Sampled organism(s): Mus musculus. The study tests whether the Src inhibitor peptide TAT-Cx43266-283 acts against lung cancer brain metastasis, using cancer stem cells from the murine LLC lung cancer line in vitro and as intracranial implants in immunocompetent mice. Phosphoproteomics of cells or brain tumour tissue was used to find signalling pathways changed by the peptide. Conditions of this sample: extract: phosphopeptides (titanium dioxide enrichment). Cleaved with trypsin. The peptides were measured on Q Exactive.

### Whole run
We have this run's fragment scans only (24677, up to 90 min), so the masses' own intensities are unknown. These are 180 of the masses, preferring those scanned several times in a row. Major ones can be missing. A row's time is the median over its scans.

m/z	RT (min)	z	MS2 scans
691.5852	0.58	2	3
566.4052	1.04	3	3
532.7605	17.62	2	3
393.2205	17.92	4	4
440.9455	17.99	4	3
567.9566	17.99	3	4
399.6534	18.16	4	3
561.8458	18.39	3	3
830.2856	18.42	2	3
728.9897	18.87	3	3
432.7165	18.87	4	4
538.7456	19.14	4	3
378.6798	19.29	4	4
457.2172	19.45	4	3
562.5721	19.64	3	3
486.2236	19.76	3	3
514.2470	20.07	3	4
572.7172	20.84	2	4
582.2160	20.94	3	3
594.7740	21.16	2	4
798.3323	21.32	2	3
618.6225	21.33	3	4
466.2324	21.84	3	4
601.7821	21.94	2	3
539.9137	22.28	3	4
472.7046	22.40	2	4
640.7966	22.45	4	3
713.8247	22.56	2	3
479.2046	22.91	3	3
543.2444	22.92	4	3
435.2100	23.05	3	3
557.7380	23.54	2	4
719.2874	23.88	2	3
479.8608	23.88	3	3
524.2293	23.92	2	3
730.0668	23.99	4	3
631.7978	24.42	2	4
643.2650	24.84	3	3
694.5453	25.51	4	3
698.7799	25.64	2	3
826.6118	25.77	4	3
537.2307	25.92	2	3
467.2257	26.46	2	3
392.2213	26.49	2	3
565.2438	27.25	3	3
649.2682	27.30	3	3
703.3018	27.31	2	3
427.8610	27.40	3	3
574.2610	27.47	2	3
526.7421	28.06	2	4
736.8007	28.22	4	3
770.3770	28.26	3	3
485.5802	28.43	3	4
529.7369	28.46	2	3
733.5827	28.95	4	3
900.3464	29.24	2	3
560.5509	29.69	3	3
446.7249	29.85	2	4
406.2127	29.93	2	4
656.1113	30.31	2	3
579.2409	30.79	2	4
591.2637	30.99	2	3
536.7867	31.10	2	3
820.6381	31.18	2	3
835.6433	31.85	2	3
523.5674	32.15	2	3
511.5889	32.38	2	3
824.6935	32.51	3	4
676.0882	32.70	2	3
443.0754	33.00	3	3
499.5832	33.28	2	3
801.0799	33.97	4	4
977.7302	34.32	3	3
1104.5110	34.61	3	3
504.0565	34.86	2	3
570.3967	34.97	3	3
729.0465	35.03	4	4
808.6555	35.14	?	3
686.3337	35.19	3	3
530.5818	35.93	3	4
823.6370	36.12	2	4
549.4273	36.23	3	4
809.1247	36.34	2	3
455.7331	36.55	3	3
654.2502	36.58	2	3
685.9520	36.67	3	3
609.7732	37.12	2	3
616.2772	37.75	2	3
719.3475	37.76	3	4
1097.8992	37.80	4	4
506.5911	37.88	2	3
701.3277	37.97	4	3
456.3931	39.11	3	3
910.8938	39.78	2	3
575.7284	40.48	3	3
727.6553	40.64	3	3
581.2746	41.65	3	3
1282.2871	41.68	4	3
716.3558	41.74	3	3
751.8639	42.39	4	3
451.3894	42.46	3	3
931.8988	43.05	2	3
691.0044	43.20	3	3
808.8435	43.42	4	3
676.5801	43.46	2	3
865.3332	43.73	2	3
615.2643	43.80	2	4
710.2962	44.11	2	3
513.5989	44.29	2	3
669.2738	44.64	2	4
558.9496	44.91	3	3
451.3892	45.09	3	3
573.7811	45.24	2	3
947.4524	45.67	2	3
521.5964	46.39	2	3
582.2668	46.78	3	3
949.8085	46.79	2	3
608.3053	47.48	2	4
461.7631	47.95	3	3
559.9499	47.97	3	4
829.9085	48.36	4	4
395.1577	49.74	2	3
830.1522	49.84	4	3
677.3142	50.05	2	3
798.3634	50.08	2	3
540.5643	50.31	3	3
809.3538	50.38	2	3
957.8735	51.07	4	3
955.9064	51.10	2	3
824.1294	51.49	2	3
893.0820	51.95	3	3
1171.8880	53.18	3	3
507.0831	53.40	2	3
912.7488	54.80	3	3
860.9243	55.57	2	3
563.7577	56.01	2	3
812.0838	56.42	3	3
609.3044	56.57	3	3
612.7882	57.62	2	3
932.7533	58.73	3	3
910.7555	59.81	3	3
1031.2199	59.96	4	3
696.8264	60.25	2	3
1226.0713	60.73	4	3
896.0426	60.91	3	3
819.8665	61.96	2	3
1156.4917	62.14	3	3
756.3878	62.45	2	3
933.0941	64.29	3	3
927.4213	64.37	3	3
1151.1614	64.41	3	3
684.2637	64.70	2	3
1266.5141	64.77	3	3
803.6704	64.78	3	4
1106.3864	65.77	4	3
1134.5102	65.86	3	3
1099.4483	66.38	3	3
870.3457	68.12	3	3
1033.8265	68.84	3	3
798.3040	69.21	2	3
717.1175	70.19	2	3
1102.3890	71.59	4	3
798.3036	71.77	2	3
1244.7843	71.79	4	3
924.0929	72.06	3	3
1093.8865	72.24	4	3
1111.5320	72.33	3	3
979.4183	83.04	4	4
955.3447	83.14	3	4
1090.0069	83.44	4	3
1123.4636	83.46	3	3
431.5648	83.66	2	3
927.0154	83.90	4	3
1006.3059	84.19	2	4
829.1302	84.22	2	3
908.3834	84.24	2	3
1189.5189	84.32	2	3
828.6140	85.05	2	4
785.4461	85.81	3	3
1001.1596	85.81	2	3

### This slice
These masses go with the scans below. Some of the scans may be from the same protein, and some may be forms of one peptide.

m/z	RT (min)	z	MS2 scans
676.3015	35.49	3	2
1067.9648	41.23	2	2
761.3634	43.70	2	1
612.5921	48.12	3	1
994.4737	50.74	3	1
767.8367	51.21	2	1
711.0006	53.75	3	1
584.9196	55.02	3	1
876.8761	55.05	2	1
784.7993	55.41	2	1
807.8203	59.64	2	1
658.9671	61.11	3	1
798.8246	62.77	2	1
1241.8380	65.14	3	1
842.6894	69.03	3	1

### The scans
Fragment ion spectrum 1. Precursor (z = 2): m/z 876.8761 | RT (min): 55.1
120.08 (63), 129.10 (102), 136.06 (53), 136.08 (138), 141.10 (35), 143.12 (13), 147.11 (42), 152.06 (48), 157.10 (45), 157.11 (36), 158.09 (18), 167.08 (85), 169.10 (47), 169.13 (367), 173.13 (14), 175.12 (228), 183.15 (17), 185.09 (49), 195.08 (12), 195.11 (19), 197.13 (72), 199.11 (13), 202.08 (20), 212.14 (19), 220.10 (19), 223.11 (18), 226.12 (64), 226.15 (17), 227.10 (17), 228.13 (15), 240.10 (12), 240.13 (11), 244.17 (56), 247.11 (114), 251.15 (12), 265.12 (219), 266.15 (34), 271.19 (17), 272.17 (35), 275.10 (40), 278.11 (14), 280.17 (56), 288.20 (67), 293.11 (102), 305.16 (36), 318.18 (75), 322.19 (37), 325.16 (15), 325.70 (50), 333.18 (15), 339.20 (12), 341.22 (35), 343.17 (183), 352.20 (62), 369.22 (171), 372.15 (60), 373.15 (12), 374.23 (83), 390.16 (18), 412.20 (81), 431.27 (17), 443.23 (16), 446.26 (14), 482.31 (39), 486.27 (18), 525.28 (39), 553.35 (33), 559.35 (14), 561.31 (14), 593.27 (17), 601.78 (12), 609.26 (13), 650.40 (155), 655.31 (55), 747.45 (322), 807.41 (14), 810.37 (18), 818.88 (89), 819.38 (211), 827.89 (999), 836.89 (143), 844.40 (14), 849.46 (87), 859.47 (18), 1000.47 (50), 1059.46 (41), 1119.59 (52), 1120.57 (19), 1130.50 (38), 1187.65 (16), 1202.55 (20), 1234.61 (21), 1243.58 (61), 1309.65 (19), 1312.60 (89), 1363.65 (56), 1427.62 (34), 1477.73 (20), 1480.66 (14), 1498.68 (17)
Candidate sequences:
* RADS[Phospho]LASSTEMAMFR (near certain)
Source protein: Leucine-rich repeat-containing protein 7 (Lrrc7, Q80TE7)
Identified fragments:
  827.89 prec-H3PO4++
  175.12 y1
  343.17 b3
  1312.60 y12-H3PO4
  412.20 b4-H3PO4
  120.08 Imm-F
  1243.58 y11
  655.31 y5
  1000.47 b10-H3PO4
  1059.46 y9
  525.28 b5-H3PO4
  1130.50 y10
  322.19 y2
  157.11 y1-H2O
  305.16 y2-NH3
  1427.62 y13-H3PO4
  1202.55 b12-H3PO4
  158.09 y1-NH3
  1498.68 y14-H3PO4
  325.16 b3-H2O
  1480.66 b14-H3PO4
  601.78 b12-H3PO4++

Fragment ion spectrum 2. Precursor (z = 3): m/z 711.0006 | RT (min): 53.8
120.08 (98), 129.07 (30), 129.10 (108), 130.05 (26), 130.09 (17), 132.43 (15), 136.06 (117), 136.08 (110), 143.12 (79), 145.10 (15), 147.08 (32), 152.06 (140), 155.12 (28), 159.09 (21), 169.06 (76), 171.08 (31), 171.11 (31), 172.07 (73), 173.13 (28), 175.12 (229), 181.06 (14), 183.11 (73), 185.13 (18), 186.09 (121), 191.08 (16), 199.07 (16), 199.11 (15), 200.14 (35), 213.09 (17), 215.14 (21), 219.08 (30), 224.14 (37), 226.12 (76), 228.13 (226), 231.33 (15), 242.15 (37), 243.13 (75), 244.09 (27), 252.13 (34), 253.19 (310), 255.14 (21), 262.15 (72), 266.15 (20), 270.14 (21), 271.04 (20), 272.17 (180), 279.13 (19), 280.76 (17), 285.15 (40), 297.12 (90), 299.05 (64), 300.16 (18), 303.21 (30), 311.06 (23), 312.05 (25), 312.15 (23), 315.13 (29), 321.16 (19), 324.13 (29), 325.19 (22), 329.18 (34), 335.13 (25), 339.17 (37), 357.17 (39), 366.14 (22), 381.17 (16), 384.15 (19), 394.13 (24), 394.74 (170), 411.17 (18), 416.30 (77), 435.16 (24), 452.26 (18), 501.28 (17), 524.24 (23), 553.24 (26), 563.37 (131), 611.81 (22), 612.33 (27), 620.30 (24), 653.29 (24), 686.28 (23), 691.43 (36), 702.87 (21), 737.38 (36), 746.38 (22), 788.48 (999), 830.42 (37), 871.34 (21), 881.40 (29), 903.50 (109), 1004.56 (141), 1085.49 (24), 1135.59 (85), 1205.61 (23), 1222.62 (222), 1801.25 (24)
Candidate sequences:
* GGLEGQSS[Phospho]ISMTDPQFLKR (likely)
* GGLEGQS[Phospho]SISMTDPQFLKR (long shot)
The fragments leave the site open.
Source protein: Leucine-rich repeat-containing protein 7 (Lrrc7, Q80TE7)
Identified fragments (top candidate):
  788.48 y6
  175.12 y1
  228.13 b3
  1222.62 y10
  394.74 y6++
  1004.56 y8
  563.37 y4
  186.09 int. GQ
  903.50 y7
  120.08 Imm-F
  297.12 int. EGQ-H2O
  1135.59 y9
  143.12 int. GL-CO
  416.30 y3
  226.12 int. PQ
  243.13 int. LE
  357.17 b4
  339.17 b4-H2O
  691.43 y5
  200.14 a3
  329.18 a4
  171.11 int. GL
  303.21 y2
  219.08 int. SM
  315.13 int. EGQ
  1205.61 y10-NH3
  524.24 b6-H2O
  611.81 y10++
  746.38 y13-H3PO4++
  215.14 int. LE-CO
  702.87 y12-H3PO4++
  452.26 y7++
  300.16 int. GLE
  213.09 int. DP
  191.08 int. SM-CO

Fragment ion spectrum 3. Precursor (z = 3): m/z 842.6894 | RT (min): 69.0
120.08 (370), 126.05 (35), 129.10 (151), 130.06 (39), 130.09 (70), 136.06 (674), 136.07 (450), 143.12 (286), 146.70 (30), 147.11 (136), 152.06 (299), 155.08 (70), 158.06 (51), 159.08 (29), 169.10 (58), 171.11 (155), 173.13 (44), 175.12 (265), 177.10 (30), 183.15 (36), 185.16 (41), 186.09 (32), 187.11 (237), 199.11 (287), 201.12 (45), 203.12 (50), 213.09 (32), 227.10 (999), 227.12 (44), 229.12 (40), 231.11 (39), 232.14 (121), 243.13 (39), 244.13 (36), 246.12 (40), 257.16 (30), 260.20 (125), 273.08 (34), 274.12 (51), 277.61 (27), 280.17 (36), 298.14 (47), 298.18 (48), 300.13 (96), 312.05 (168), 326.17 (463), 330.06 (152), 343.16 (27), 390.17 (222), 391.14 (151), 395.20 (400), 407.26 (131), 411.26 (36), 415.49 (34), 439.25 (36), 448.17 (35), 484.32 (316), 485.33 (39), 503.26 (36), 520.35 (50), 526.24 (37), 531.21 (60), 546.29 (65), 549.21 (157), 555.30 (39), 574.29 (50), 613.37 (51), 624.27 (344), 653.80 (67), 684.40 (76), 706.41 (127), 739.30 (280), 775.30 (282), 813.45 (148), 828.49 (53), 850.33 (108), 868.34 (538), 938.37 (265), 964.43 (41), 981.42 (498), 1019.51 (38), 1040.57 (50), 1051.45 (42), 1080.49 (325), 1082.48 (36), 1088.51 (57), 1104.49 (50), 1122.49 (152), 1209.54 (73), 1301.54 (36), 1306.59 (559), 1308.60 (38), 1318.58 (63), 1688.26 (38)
Candidate sequences:
* T[Phospho]FC[Carbamidomethyl]GTPEYLAPEVLEDNDYGR (likely)
* TFC[Carbamidomethyl]GT[Phospho]PEYLAPEVLEDNDYGR (long shot)
The fragments leave the site open.
Source protein: RAC-gamma serine/threonine-protein kinase (Akt3, Q9WUA6) (or a close relative)
Identified fragments (top candidate):
  227.10 int. PE
  1306.59 y11
  868.34 y7
  981.42 y8
  326.17 int. PEV
  136.07 Imm-Y
  395.20 y3
  120.08 Imm-F
  624.27 y5
  1080.49 y9
  199.11 int. TP
  775.30 b7-H3PO4
  739.30 y6
  938.37 b8-H3PO4
  175.12 y1
  390.17 int. PEY
  549.21 b5-H3PO4
  171.11 int. TP-CO
  1122.49 b10-H3PO4
  391.14 b3-H3PO4
  232.14 y2
  850.33 y7-H2O
  1209.54 y10
  653.80 y11++
  169.10 int. AP
  574.29 int. PEYLA
  298.14 int. APE
  201.12 int. EV-CO
  1051.45 b9-H3PO4
  229.12 int. EV
  243.13 int. LE
  231.11 b2-H3PO4
  439.25 int. PEVL
  448.17 b4-H3PO4
  159.08 int. GT

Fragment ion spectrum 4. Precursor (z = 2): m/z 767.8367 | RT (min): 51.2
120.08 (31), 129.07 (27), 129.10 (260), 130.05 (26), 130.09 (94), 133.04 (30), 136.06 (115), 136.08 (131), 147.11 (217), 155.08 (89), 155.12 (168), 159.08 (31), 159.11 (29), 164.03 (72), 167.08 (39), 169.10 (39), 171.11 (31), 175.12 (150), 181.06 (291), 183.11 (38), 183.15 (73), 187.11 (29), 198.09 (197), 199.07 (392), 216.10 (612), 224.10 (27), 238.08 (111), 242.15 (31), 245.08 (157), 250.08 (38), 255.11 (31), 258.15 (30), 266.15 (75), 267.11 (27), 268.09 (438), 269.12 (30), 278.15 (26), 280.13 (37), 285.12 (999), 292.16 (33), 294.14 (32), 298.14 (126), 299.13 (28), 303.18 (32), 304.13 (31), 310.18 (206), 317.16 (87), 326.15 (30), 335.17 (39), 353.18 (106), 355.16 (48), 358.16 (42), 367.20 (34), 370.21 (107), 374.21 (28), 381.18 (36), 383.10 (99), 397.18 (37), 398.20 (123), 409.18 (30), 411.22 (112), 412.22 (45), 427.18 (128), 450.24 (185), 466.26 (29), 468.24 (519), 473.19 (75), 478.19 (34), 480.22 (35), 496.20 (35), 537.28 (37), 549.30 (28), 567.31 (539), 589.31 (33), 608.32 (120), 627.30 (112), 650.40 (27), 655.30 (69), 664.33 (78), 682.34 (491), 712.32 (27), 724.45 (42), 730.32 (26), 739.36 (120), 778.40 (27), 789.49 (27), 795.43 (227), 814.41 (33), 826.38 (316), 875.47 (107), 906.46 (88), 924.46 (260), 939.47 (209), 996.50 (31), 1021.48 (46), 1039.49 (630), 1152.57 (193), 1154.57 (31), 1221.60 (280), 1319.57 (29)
Candidate sequences:
* SQS[Phospho]IDEIDVGTYK (near certain)
Source protein: Leucine-rich repeat-containing protein 7 (Lrrc7, Q80TE7)
Identified fragments:
  285.12 b3-H3PO4
  1039.49 y9
  216.10 b2
  567.31 y5
  468.24 y4
  682.34 y6
  199.07 b2-NH3
  1221.60 y11-H3PO4
  129.10 y1-H2O
  924.46 y8
  795.43 y7
  147.11 y1
  310.18 y2
  198.09 b2-H2O
  1152.57 y10
  450.24 y4-H2O
  245.08 int. DE
  136.08 Imm-Y
  398.20 b4-H3PO4
  411.22 y3
  383.10 b3
  130.09 y1-NH3
  906.46 y8-H2O
  664.33 y6-H2O
  473.19 int. DEID
  1021.48 y9-H2O
  358.16 int. IDE
  292.16 y2-H2O
  159.08 int. GT
  258.15 int. VGT
  1319.57 y11
  549.30 y5-H2O
  778.40 y7-NH3

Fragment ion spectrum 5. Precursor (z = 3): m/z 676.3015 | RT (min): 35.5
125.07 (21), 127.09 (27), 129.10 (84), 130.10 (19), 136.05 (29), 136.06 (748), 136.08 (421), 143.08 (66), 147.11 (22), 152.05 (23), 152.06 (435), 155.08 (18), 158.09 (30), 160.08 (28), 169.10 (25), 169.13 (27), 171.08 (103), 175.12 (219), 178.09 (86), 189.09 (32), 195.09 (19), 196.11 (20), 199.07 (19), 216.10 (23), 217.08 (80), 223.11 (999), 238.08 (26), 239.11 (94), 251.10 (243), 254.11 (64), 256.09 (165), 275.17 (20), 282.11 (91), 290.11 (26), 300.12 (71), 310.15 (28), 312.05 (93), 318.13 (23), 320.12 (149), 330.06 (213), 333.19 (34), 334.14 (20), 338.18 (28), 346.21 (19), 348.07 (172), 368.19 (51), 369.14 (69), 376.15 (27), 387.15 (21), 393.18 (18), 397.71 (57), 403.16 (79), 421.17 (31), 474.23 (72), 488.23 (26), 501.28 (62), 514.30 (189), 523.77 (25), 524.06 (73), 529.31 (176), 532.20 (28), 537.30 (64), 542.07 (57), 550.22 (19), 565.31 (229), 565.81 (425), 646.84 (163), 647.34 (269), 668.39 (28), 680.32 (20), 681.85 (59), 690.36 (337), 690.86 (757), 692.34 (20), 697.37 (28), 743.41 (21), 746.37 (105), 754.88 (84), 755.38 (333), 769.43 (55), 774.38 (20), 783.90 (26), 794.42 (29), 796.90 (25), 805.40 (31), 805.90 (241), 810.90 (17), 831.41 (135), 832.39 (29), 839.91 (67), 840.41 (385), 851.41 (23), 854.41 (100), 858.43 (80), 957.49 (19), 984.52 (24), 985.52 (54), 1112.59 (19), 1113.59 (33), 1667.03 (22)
Candidate sequences:
* SYS[Phospho]TESYGASQTRPVSAR (near certain)
Source protein: Leucine-rich repeat-containing protein 7 (Lrrc7, Q80TE7)
Identified fragments:
  223.11 a2
  136.08 Imm-Y
  690.36 y13++
  251.10 b2
  565.31 y11++
  175.12 y1
  529.31 y5
  646.84 y12++
  320.12 b3-H3PO4
  746.37 y14-NH3++
  754.88 y14++
  300.12 int. TES-H2O
  839.91 y16-H3PO4++
  501.28 y9++
  769.43 y7-NH3
  333.19 y3
  421.17 b4-H3PO4
  805.40 y15++
  158.09 y1-NH3
  668.39 y6-NH3
  984.52 y9-NH3
  216.10 int. GAS
  318.13 int. TES
  1112.59 y11-NH3

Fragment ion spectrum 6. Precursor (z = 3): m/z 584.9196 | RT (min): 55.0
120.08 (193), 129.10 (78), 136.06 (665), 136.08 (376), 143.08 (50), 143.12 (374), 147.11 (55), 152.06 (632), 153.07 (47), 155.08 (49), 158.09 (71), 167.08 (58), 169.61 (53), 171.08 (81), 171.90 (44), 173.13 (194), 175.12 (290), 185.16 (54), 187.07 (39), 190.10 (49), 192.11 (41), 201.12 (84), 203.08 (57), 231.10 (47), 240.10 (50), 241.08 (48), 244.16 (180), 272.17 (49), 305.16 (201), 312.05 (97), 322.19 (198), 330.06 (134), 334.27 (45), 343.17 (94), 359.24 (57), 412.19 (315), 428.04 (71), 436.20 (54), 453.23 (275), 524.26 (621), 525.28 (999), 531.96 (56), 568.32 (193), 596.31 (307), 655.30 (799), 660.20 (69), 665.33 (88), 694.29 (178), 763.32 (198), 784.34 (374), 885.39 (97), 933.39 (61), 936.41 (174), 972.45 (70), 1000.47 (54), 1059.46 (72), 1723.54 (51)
The same neutral mass as scan 1, at another charge and at about the same time. Shared peaks include that scan's b3, y1, y2, y5 and y9.
Candidate sequences:
* RADS[Phospho]LASSTEMAMFR (near certain)
Source protein: Leucine-rich repeat-containing protein 7 (Lrrc7, Q80TE7)
Identified fragments:
  525.28 b5-H3PO4
  655.30 y5
  524.26 y4
  784.34 y6
  412.19 b4-H3PO4
  596.31 b6-H3PO4
  175.12 y1
  453.23 y3
  305.16 y2-NH3
  322.19 y2
  763.32 b7-H2O
  120.08 Imm-F
  694.29 b6
  885.39 y7
  343.17 b3
  1059.46 y9
  158.09 y1-NH3
  972.45 y8
  203.08 int. MA
  1000.47 b10-H3PO4
  436.20 y3-NH3
  231.10 int. TE
  187.07 int. AD

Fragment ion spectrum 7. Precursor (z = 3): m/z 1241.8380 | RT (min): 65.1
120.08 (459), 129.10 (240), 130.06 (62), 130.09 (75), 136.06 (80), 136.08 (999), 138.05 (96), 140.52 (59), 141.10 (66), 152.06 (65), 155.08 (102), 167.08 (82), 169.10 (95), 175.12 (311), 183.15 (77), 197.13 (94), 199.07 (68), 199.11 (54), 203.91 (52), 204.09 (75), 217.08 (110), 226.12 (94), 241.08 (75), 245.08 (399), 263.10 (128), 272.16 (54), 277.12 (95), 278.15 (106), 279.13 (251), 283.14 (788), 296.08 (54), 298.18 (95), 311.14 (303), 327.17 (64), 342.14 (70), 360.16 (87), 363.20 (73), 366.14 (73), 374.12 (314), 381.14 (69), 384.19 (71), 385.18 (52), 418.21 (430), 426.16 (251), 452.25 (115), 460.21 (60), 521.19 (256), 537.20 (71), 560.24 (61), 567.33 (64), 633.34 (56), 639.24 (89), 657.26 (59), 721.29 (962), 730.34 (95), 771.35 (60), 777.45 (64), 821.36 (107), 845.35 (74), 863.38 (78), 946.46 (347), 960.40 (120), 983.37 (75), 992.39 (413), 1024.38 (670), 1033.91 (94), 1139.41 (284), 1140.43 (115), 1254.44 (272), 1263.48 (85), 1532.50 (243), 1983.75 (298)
Candidate sequences:
* YFDEEFTAQTITIT[Phospho]PPEKYDDDGMDGMDNER (likely)
* YFDEEFT[Phospho]AQTITITPPEKYDDDGMDGMDNER (long shot)
* YFDEEFTAQTIT[Phospho]ITPPEKYDDDGMDGMDNER (long shot)
* YFDEEFTAQT[Phospho]ITITPPEKYDDDGMDGMDNER (long shot)
The fragments leave the site open.
Source protein: RAC-gamma serine/threonine-protein kinase (Akt3, Q9WUA6)
Identified fragments (top candidate):
  136.08 Imm-Y
  721.29 y6
  283.14 a2
  1024.38 y9
  120.08 Imm-F
  418.21 y3
  992.39 y17++
  245.08 int. DE
  374.12 int. DEE
  175.12 y1
  311.14 b2
  1983.75 y17
  1139.41 y10
  1254.44 y11
  426.16 b3
  263.10 int. FD
  452.25 int. PPEK
  217.08 int. DE-CO
  730.34 int. PPEKYD
  277.12 int. EF
  1033.91 y18-H3PO4++
  537.20 b4-H2O

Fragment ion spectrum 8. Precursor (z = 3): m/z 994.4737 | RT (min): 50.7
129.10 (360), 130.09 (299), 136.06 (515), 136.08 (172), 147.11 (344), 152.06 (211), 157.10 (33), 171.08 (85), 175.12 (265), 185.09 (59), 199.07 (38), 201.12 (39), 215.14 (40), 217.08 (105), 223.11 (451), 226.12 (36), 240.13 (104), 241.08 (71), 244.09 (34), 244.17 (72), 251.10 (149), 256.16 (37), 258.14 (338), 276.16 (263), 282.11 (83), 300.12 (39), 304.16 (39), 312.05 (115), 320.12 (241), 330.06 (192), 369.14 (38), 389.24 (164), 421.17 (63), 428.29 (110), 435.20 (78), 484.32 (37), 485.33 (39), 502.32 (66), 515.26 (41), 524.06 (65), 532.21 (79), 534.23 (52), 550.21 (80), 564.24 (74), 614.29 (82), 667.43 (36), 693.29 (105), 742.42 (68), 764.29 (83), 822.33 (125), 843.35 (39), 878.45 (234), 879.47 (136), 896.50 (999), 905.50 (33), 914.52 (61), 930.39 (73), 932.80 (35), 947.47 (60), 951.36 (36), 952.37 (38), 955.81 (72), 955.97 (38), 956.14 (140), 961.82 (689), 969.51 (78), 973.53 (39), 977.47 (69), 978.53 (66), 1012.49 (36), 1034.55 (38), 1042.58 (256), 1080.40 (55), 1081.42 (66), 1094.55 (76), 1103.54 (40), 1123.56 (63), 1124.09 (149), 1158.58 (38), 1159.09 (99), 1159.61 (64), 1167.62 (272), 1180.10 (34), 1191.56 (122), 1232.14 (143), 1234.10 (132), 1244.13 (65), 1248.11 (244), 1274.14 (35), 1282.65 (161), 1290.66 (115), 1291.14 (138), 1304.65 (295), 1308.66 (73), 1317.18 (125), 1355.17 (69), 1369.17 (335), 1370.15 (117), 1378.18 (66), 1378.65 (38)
Against scan 5, this peptide measures about 954.52 Da heavier. Recurring here: that scan's b2. Moved by the same mass, divided by the ion's charge: scan 5's y9++ to 978.53 (y18++ here), y11++ to 1042.58 (y20++ here), y12++ to 1124.09 (y21++ here), y13++ to 1167.62 (y22++ here), y14++ to 1232.14 (y23++ here).
Candidate sequences:
* SYS[Phospho]TESYGASQTRPVSARPTMAALLEK (very likely)
Source protein: Leucine-rich repeat-containing protein 7 (Lrrc7, Q80TE7)
Identified fragments:
  961.82 prec-H3PO4+++
  223.11 a2
  129.10 y1-H2O
  147.11 y1
  258.14 y2-H2O
  1369.17 b26-H3PO4++
  130.09 y1-NH3
  1304.65 b25-H3PO4++
  1167.62 y22++
  276.16 y2
  1042.58 y20++
  1248.11 b24-H3PO4++
  320.12 b3-H3PO4
  136.08 Imm-Y
  389.24 y3
  1282.65 y24++
  251.10 b2
  1124.09 y21++
  1232.14 y23++
  1317.18 y25-H3PO4++
  1191.56 b23-H3PO4++
  217.08 int. ES
  1159.09 y22-NH3++
  550.21 b5-H3PO4
  969.51 y18-H2O++
  742.42 y14++
  502.32 y4
  978.53 y18++
  421.17 b4-H3PO4
  973.53 y9
  955.97 b18-H3PO4++
  199.07 int. ES-H2O
  256.16 int. AAL
  1274.14 y24-NH3++

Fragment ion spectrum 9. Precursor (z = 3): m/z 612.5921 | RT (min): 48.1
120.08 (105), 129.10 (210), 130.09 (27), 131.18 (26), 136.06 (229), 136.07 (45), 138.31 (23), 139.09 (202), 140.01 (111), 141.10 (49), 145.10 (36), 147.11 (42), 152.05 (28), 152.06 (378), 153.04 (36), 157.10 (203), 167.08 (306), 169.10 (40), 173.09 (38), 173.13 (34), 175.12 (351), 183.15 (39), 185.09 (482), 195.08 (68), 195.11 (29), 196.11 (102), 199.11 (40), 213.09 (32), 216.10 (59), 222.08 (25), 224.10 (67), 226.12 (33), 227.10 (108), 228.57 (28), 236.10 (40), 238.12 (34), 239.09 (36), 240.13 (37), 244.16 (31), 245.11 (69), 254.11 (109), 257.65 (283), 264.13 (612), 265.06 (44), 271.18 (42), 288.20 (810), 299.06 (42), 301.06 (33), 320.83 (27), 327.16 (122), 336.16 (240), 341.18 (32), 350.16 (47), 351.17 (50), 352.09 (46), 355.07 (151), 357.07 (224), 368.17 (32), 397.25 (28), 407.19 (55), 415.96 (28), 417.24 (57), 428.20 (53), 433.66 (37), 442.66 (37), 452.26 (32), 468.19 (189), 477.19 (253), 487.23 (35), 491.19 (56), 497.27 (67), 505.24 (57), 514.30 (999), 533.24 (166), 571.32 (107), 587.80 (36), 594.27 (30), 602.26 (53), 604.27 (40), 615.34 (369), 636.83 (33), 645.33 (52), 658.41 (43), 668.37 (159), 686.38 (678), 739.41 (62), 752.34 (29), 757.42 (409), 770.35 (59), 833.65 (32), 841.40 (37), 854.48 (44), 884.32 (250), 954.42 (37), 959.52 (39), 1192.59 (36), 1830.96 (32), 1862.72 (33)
Candidate sequences:
* S[Phospho]PSPPPDGS[Phospho]PAATPEIR (likely)
* SPS[Phospho]PPPDGS[Phospho]PAATPEIR (long shot)
The fragments leave the site open.
Source protein: Myc box-dependent-interacting protein 1 (Bin1, O08539)
Identified fragments (top candidate):
  514.30 y4
  288.20 y2
  686.38 y6
  185.09 int. PS
  757.42 y7
  615.34 y5
  175.12 y1
  167.08 b2-H3PO4
  257.65 y4++
  884.32 b9-H3PO4
  157.10 int. PS-CO
  668.37 y6-H2O
  140.01 a1
  254.11 b3-H3PO4
  227.10 int. PE
  497.27 y4-NH3
  739.41 y7-H2O
  417.24 y3
  407.19 int. PPPD
  645.33 y13-H3PO4++
  351.17 b4-H3PO4
  141.10 int. PA-CO
  352.09 b3
  854.48 y8
  265.06 b2
  271.18 y2-NH3
  169.10 int. PA
  199.11 int. TP
  173.09 int. AT
  240.13 int. PAA
  1192.59 y12-H3PO4
  145.10 int. AT-CO
  213.09 int. PD
  341.18 int. PAAT
  195.11 int. PP

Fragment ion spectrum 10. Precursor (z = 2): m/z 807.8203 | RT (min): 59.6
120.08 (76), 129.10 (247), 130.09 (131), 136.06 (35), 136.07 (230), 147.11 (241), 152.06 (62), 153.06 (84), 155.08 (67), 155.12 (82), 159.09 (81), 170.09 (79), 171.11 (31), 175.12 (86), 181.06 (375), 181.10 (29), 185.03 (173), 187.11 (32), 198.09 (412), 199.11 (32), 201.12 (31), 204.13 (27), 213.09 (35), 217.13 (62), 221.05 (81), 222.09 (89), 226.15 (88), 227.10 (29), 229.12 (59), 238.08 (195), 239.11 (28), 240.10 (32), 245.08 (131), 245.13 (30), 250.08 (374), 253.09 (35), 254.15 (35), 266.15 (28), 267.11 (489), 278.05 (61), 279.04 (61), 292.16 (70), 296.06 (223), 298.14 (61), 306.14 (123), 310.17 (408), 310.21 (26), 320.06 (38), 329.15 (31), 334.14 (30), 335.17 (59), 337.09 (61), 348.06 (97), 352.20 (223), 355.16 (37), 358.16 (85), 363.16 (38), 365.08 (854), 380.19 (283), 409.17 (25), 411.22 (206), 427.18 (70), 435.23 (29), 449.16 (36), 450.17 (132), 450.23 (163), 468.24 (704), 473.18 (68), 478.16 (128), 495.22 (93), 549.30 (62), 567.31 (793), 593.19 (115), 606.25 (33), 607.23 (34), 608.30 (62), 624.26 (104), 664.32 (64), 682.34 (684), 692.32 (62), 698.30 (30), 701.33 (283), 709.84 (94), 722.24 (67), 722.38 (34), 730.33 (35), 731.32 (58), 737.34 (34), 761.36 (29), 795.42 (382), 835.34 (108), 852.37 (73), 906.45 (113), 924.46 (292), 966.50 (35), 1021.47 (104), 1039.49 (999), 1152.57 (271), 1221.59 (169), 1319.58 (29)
Compared with scan 4, the neutral mass is about 79.97 Da heavier. Shared peaks include scan 4's y4, y5, y6, y7, y8, y9, y10 and y11. Shifted by that mass: scan 4's b2 to 296.06.
Candidate sequences:
* S[Phospho]QS[Phospho]IDEIDVGTYK (near certain)
Source protein: Leucine-rich repeat-containing protein 7 (Lrrc7, Q80TE7)
Identified fragments:
  1039.49 y9
  365.08 b3-H3PO4
  567.31 y5
  468.24 y4
  682.34 y6
  198.09 b2-H3PO4
  310.17 y2
  795.42 y7
  924.46 y8
  1152.57 y10
  129.10 y1-H2O
  147.11 y1
  136.07 Imm-Y
  296.06 b2
  411.22 y3
  1221.59 y11-H3PO4
  450.23 y4-H2O
  130.09 y1-NH3
  245.08 int. DE
  478.16 b4-H3PO4
  593.19 b5-H3PO4
  906.45 y8-H2O
  1021.47 y9-H2O
  358.16 int. IDE
  292.16 y2-H2O
  473.18 int. DEID
  722.24 b6-H3PO4
  664.32 y6-H2O
  549.30 y5-H2O
  279.04 b2-NH3
  278.05 b2-H2O
  229.12 int. ID
  201.12 int. ID-CO
  1319.58 y11

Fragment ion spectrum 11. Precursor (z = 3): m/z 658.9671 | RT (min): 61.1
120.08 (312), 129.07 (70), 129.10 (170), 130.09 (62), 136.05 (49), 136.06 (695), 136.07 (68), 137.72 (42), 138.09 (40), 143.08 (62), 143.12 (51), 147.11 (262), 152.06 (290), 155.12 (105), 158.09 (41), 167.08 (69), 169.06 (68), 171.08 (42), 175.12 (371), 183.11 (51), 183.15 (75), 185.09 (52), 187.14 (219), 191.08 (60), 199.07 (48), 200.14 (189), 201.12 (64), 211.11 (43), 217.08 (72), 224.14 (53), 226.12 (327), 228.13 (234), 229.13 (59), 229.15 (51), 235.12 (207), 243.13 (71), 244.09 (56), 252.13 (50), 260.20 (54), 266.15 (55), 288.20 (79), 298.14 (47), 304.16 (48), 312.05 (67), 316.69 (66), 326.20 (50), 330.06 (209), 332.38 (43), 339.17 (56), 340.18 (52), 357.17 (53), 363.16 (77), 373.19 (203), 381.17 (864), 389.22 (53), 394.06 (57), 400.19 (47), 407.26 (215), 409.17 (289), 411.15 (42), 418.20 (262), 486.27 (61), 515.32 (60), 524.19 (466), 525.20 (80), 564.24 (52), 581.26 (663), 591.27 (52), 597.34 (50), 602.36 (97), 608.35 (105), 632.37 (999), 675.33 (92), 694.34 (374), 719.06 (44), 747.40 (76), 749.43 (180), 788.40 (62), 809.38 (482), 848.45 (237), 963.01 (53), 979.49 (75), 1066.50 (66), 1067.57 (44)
Candidate sequences:
* GGLEGQSS[Phospho]ISMTDPQFLK (toss-up)
* GGLEGQS[Phospho]SISMTDPQFLK (long shot)
* GGLEGQSSIS[Phospho]MTDPQFLK (long shot)
The fragments leave the site open.
Source protein: Leucine-rich repeat-containing protein 7 (Lrrc7, Q80TE7)
Identified fragments (top candidate):
  632.37 y5
  120.08 Imm-F
  147.11 y1
  848.45 y7
  228.13 b3
  407.26 y3
  373.19 int. PQF
  200.14 a3
  129.10 y1-H2O
  747.40 y6
  979.49 y8
  316.69 y5++
  1066.50 y9
  130.09 y1-NH3
  486.27 int. PQFL
  339.17 b4-H2O
  260.20 y2
  389.22 int. QFL
  357.17 b4

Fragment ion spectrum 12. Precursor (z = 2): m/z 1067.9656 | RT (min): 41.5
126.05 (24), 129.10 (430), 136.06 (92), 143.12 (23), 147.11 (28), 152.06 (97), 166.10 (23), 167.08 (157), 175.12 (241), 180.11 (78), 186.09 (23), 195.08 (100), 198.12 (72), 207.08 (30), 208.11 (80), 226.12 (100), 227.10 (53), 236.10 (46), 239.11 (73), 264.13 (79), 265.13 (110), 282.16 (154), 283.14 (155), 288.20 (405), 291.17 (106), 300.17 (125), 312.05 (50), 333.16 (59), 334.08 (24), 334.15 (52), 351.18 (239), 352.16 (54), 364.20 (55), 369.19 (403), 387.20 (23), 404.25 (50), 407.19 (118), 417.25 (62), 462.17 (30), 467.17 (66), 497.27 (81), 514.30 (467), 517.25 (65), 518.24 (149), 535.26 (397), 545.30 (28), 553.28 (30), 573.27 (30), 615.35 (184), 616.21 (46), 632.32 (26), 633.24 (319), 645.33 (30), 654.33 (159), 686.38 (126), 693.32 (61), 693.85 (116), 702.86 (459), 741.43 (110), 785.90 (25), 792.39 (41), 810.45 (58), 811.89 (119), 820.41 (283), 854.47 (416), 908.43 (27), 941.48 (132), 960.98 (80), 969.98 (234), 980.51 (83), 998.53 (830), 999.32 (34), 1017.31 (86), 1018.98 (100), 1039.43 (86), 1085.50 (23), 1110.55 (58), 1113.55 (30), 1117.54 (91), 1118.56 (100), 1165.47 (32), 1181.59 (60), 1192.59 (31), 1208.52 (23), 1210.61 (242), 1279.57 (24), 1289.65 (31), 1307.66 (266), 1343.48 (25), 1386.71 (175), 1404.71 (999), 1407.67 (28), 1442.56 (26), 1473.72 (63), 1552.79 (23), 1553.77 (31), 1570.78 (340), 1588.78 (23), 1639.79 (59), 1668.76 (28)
Candidate sequences:
* GNKS[Phospho]PS[Phospho]PPPDGSPAATPEIR (near certain)
Source protein: Myc box-dependent-interacting protein 1 (Bin1, O08539)
Identified fragments:
  1404.71 y14
  998.53 y10
  514.30 y4
  702.86 y14++
  854.47 y8
  288.20 y2
  369.19 b4-H3PO4
  1570.78 y16-H3PO4
  633.24 b6-H3PO4
  1307.66 y13
  1210.61 y12
  175.12 y1
  615.35 y5
  1386.71 y14-H2O
  654.33 y13++
  283.14 b3-NH3
  282.16 b3-H2O
  686.38 y6
  300.17 b3
  407.19 int. PPPD
  693.85 y14-H2O++
  1018.98 prec-H3PO4++
  1039.43 b10-H3PO4
  980.51 y10-H2O
  497.27 y4-NH3
  467.17 b4
  1473.72 y15-H3PO4
  417.25 y3
  227.10 int. PE
  1289.65 y13-H2O
  1192.59 y12-H2O
  1113.55 y11
  645.33 y13-H2O++
  1668.76 y16
  785.90 y16-H3PO4++

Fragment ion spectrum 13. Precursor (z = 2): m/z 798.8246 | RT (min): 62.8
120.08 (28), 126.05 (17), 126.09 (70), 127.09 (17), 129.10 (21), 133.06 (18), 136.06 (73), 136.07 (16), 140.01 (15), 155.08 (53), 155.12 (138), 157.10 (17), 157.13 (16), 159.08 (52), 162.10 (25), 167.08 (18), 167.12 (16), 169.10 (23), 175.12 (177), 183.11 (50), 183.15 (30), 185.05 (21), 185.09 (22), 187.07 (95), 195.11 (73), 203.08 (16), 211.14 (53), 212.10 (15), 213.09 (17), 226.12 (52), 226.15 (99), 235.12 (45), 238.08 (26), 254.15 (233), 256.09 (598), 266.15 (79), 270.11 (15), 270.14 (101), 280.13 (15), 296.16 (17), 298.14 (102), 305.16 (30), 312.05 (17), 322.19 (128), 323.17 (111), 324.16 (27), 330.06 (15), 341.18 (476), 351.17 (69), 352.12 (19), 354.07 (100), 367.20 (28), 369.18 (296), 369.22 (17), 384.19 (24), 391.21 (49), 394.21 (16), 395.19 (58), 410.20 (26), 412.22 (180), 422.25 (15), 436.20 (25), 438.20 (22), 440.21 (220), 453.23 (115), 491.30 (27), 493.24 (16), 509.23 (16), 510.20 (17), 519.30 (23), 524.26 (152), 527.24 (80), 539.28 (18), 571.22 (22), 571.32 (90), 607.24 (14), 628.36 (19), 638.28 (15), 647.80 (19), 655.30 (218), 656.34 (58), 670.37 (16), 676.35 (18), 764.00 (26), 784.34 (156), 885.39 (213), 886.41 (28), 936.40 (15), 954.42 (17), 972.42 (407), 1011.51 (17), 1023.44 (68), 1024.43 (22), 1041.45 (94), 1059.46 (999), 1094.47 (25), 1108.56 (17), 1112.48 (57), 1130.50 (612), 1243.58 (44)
Compared with scan 6, the neutral mass is about 156.10 Da lighter. Shared peaks include that scan's y1, y2, y3, y4, y5, y6, y7 and y9. Moved by the same mass: that scan's b3 to 187.07 (b2 here).
Candidate sequences:
* ADS[Phospho]LASSTEMAMFR (near certain)
Source protein: Leucine-rich repeat-containing protein 7 (Lrrc7, Q80TE7)
Identified fragments:
  1059.46 y9
  1130.50 y10
  256.09 b3-H3PO4
  972.42 y8
  369.18 b4-H3PO4
  440.21 b5-H3PO4
  655.30 y5
  885.39 y7
  175.12 y1
  784.34 y6
  524.26 y4
  322.19 y2
  453.23 y3
  354.07 b3
  187.07 b2
  1041.45 y9-H2O
  527.24 b6-H3PO4
  1112.48 y10-H2O
  159.08 a2
  1243.58 y11
  305.16 y2-NH3
  120.08 Imm-F
  436.20 y3-NH3
  352.12 int. S[Phospho]LA
  954.42 y8-H2O
  203.08 int. MA
  638.28 y5-NH3

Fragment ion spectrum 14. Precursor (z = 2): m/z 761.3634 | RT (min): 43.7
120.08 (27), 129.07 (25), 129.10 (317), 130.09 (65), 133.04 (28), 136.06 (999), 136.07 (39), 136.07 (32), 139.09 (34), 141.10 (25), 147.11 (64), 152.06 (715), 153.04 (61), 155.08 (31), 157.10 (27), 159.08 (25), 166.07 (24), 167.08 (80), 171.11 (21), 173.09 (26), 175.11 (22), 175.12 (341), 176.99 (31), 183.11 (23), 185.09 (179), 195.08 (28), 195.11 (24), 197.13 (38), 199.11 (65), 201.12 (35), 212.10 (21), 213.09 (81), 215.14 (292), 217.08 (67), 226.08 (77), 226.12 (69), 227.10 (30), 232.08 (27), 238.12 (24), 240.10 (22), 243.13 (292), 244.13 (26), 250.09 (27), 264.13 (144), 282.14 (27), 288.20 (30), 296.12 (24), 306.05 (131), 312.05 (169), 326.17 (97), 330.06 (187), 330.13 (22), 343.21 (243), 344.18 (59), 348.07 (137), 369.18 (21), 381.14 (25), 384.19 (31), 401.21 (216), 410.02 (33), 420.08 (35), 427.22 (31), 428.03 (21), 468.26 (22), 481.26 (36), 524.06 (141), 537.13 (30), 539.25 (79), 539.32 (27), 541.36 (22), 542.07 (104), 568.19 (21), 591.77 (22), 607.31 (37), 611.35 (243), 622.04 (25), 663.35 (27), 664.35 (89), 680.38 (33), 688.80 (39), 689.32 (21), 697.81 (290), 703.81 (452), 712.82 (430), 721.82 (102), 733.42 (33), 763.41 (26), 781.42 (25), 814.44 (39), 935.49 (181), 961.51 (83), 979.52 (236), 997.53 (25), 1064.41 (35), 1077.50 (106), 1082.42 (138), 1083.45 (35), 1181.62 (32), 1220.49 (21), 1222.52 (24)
Candidate sequences:
* LETTPTTS[Phospho]PLPER (very likely)
* LETTPTT[Phospho]SPLPER (long shot)
The fragments leave the site open.
Source protein: Leucine-rich repeat-containing protein 7 (Lrrc7, Q80TE7)
Identified fragments (top candidate):
  175.12 y1
  215.14 a2
  243.13 b2
  611.35 y5
  979.52 y9-H3PO4
  401.21 y3
  1077.50 y9
  326.17 b3-H2O
  539.25 y9++
  344.18 b3
  680.38 y6-H3PO4
  1181.62 y11-H3PO4
  384.19 y3-NH3
  427.22 b4-H2O
  781.42 y7-H3PO4

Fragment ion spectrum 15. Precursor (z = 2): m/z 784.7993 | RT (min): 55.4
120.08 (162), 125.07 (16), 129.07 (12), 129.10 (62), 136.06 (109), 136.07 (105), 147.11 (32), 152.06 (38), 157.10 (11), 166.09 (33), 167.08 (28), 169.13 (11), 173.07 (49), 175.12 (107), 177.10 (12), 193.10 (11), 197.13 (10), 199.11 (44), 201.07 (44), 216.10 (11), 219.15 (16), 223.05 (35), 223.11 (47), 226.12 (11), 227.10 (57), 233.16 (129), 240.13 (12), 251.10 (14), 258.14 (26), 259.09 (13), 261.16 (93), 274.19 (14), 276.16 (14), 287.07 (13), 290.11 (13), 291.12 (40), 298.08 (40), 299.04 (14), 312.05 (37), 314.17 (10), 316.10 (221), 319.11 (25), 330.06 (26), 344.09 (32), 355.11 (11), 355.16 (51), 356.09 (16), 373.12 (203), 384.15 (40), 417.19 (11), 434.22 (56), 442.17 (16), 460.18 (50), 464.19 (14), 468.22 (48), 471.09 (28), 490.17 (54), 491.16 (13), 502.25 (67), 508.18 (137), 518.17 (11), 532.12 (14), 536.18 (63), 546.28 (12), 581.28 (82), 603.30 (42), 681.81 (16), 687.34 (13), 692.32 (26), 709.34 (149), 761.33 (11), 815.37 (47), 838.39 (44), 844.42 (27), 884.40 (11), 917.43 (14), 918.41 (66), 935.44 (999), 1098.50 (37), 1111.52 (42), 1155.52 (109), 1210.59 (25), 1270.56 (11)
Candidate sequences:
* S[Phospho]MDGYPEQFC[Carbamidomethyl]VR (near certain)
Source protein: Leucine-rich repeat-containing protein 7 (Lrrc7, Q80TE7)
Identified fragments:
  935.44 y7
  316.10 b3-H3PO4
  373.12 b4-H3PO4
  120.08 Imm-F
  709.34 y5
  1155.52 y9
  175.12 y1
  136.07 Imm-Y
  581.28 y4
  918.41 y7-NH3
  536.18 b5-H3PO4
  227.10 int. PE
  434.22 y3
  355.16 int. PEQ
  468.22 y7++
  201.07 b2-H3PO4
  199.11 int. PE-CO
  838.39 y6
  1098.50 y8
  471.09 b4
  692.32 y5-NH3
  917.43 y7-H2O
  299.04 b2
  274.19 y2
  417.19 y3-NH3
  1270.56 y10
  761.33 int. PEQFC[Carbamidomethyl]V

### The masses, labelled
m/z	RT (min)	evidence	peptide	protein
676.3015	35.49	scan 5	SYS[Phospho]TESYGASQTRPVSAR	Lrrc7
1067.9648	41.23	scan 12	GNKS[Phospho]PS[Phospho]PPPDGSPAATPEIR	Bin1
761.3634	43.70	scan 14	LETTPTTS[Phospho]PLPER (site uncertain)	Lrrc7
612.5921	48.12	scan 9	S[Phospho]PSPPPDGS[Phospho]PAATPEIR (site uncertain)	Bin1
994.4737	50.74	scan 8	SYS[Phospho]TESYGASQTRPVSARPTMAALLEK	Lrrc7
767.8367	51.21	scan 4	SQS[Phospho]IDEIDVGTYK	Lrrc7
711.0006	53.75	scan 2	GGLEGQSS[Phospho]ISMTDPQFLKR (site uncertain)	Lrrc7
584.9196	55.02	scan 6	RADS[Phospho]LASSTEMAMFR	Lrrc7
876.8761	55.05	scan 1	RADS[Phospho]LASSTEMAMFR	Lrrc7
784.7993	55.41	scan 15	S[Phospho]MDGYPEQFC[Carbamidomethyl]VR	Lrrc7
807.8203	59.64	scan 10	S[Phospho]QS[Phospho]IDEIDVGTYK	Lrrc7
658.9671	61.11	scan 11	GGLEGQSS[Phospho]ISMTDPQFLK (site uncertain)	Lrrc7
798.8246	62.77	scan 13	ADS[Phospho]LASSTEMAMFR	Lrrc7
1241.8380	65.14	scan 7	YFDEEFTAQTITIT[Phospho]PPEKYDDDGMDGMDNER (site uncertain)	Akt3
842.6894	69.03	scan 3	T[Phospho]FC[Carbamidomethyl]GTPEYLAPEVLEDNDYGR (site uncertain)	Akt3 (or a close relative)

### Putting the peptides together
- Scans 1, 2, 4, 5, 6, 8, 10, 11, 13, 14 and 15: 9 peptides of Leucine-rich repeat-containing protein 7 (Lrrc7, Q80TE7). These scans cover residues 862-874, 947-959, 1115-1129, 1150-1168, 1204-1230 and 1392-1403 of its 1490 residues.
- Scans 3 and 7: 2 peptides of RAC-gamma serine/threonine-protein kinase (Akt3, Q9WUA6). These scans cover residues 305-325 and 434-464 of its 479 residues. 1 of the peptides could also come from a close relative.
- Scans 9 and 12: 2 peptides of Myc box-dependent-interacting protein 1 (Bin1, O08539). These scans cover residues 293-312 of its 588 residues.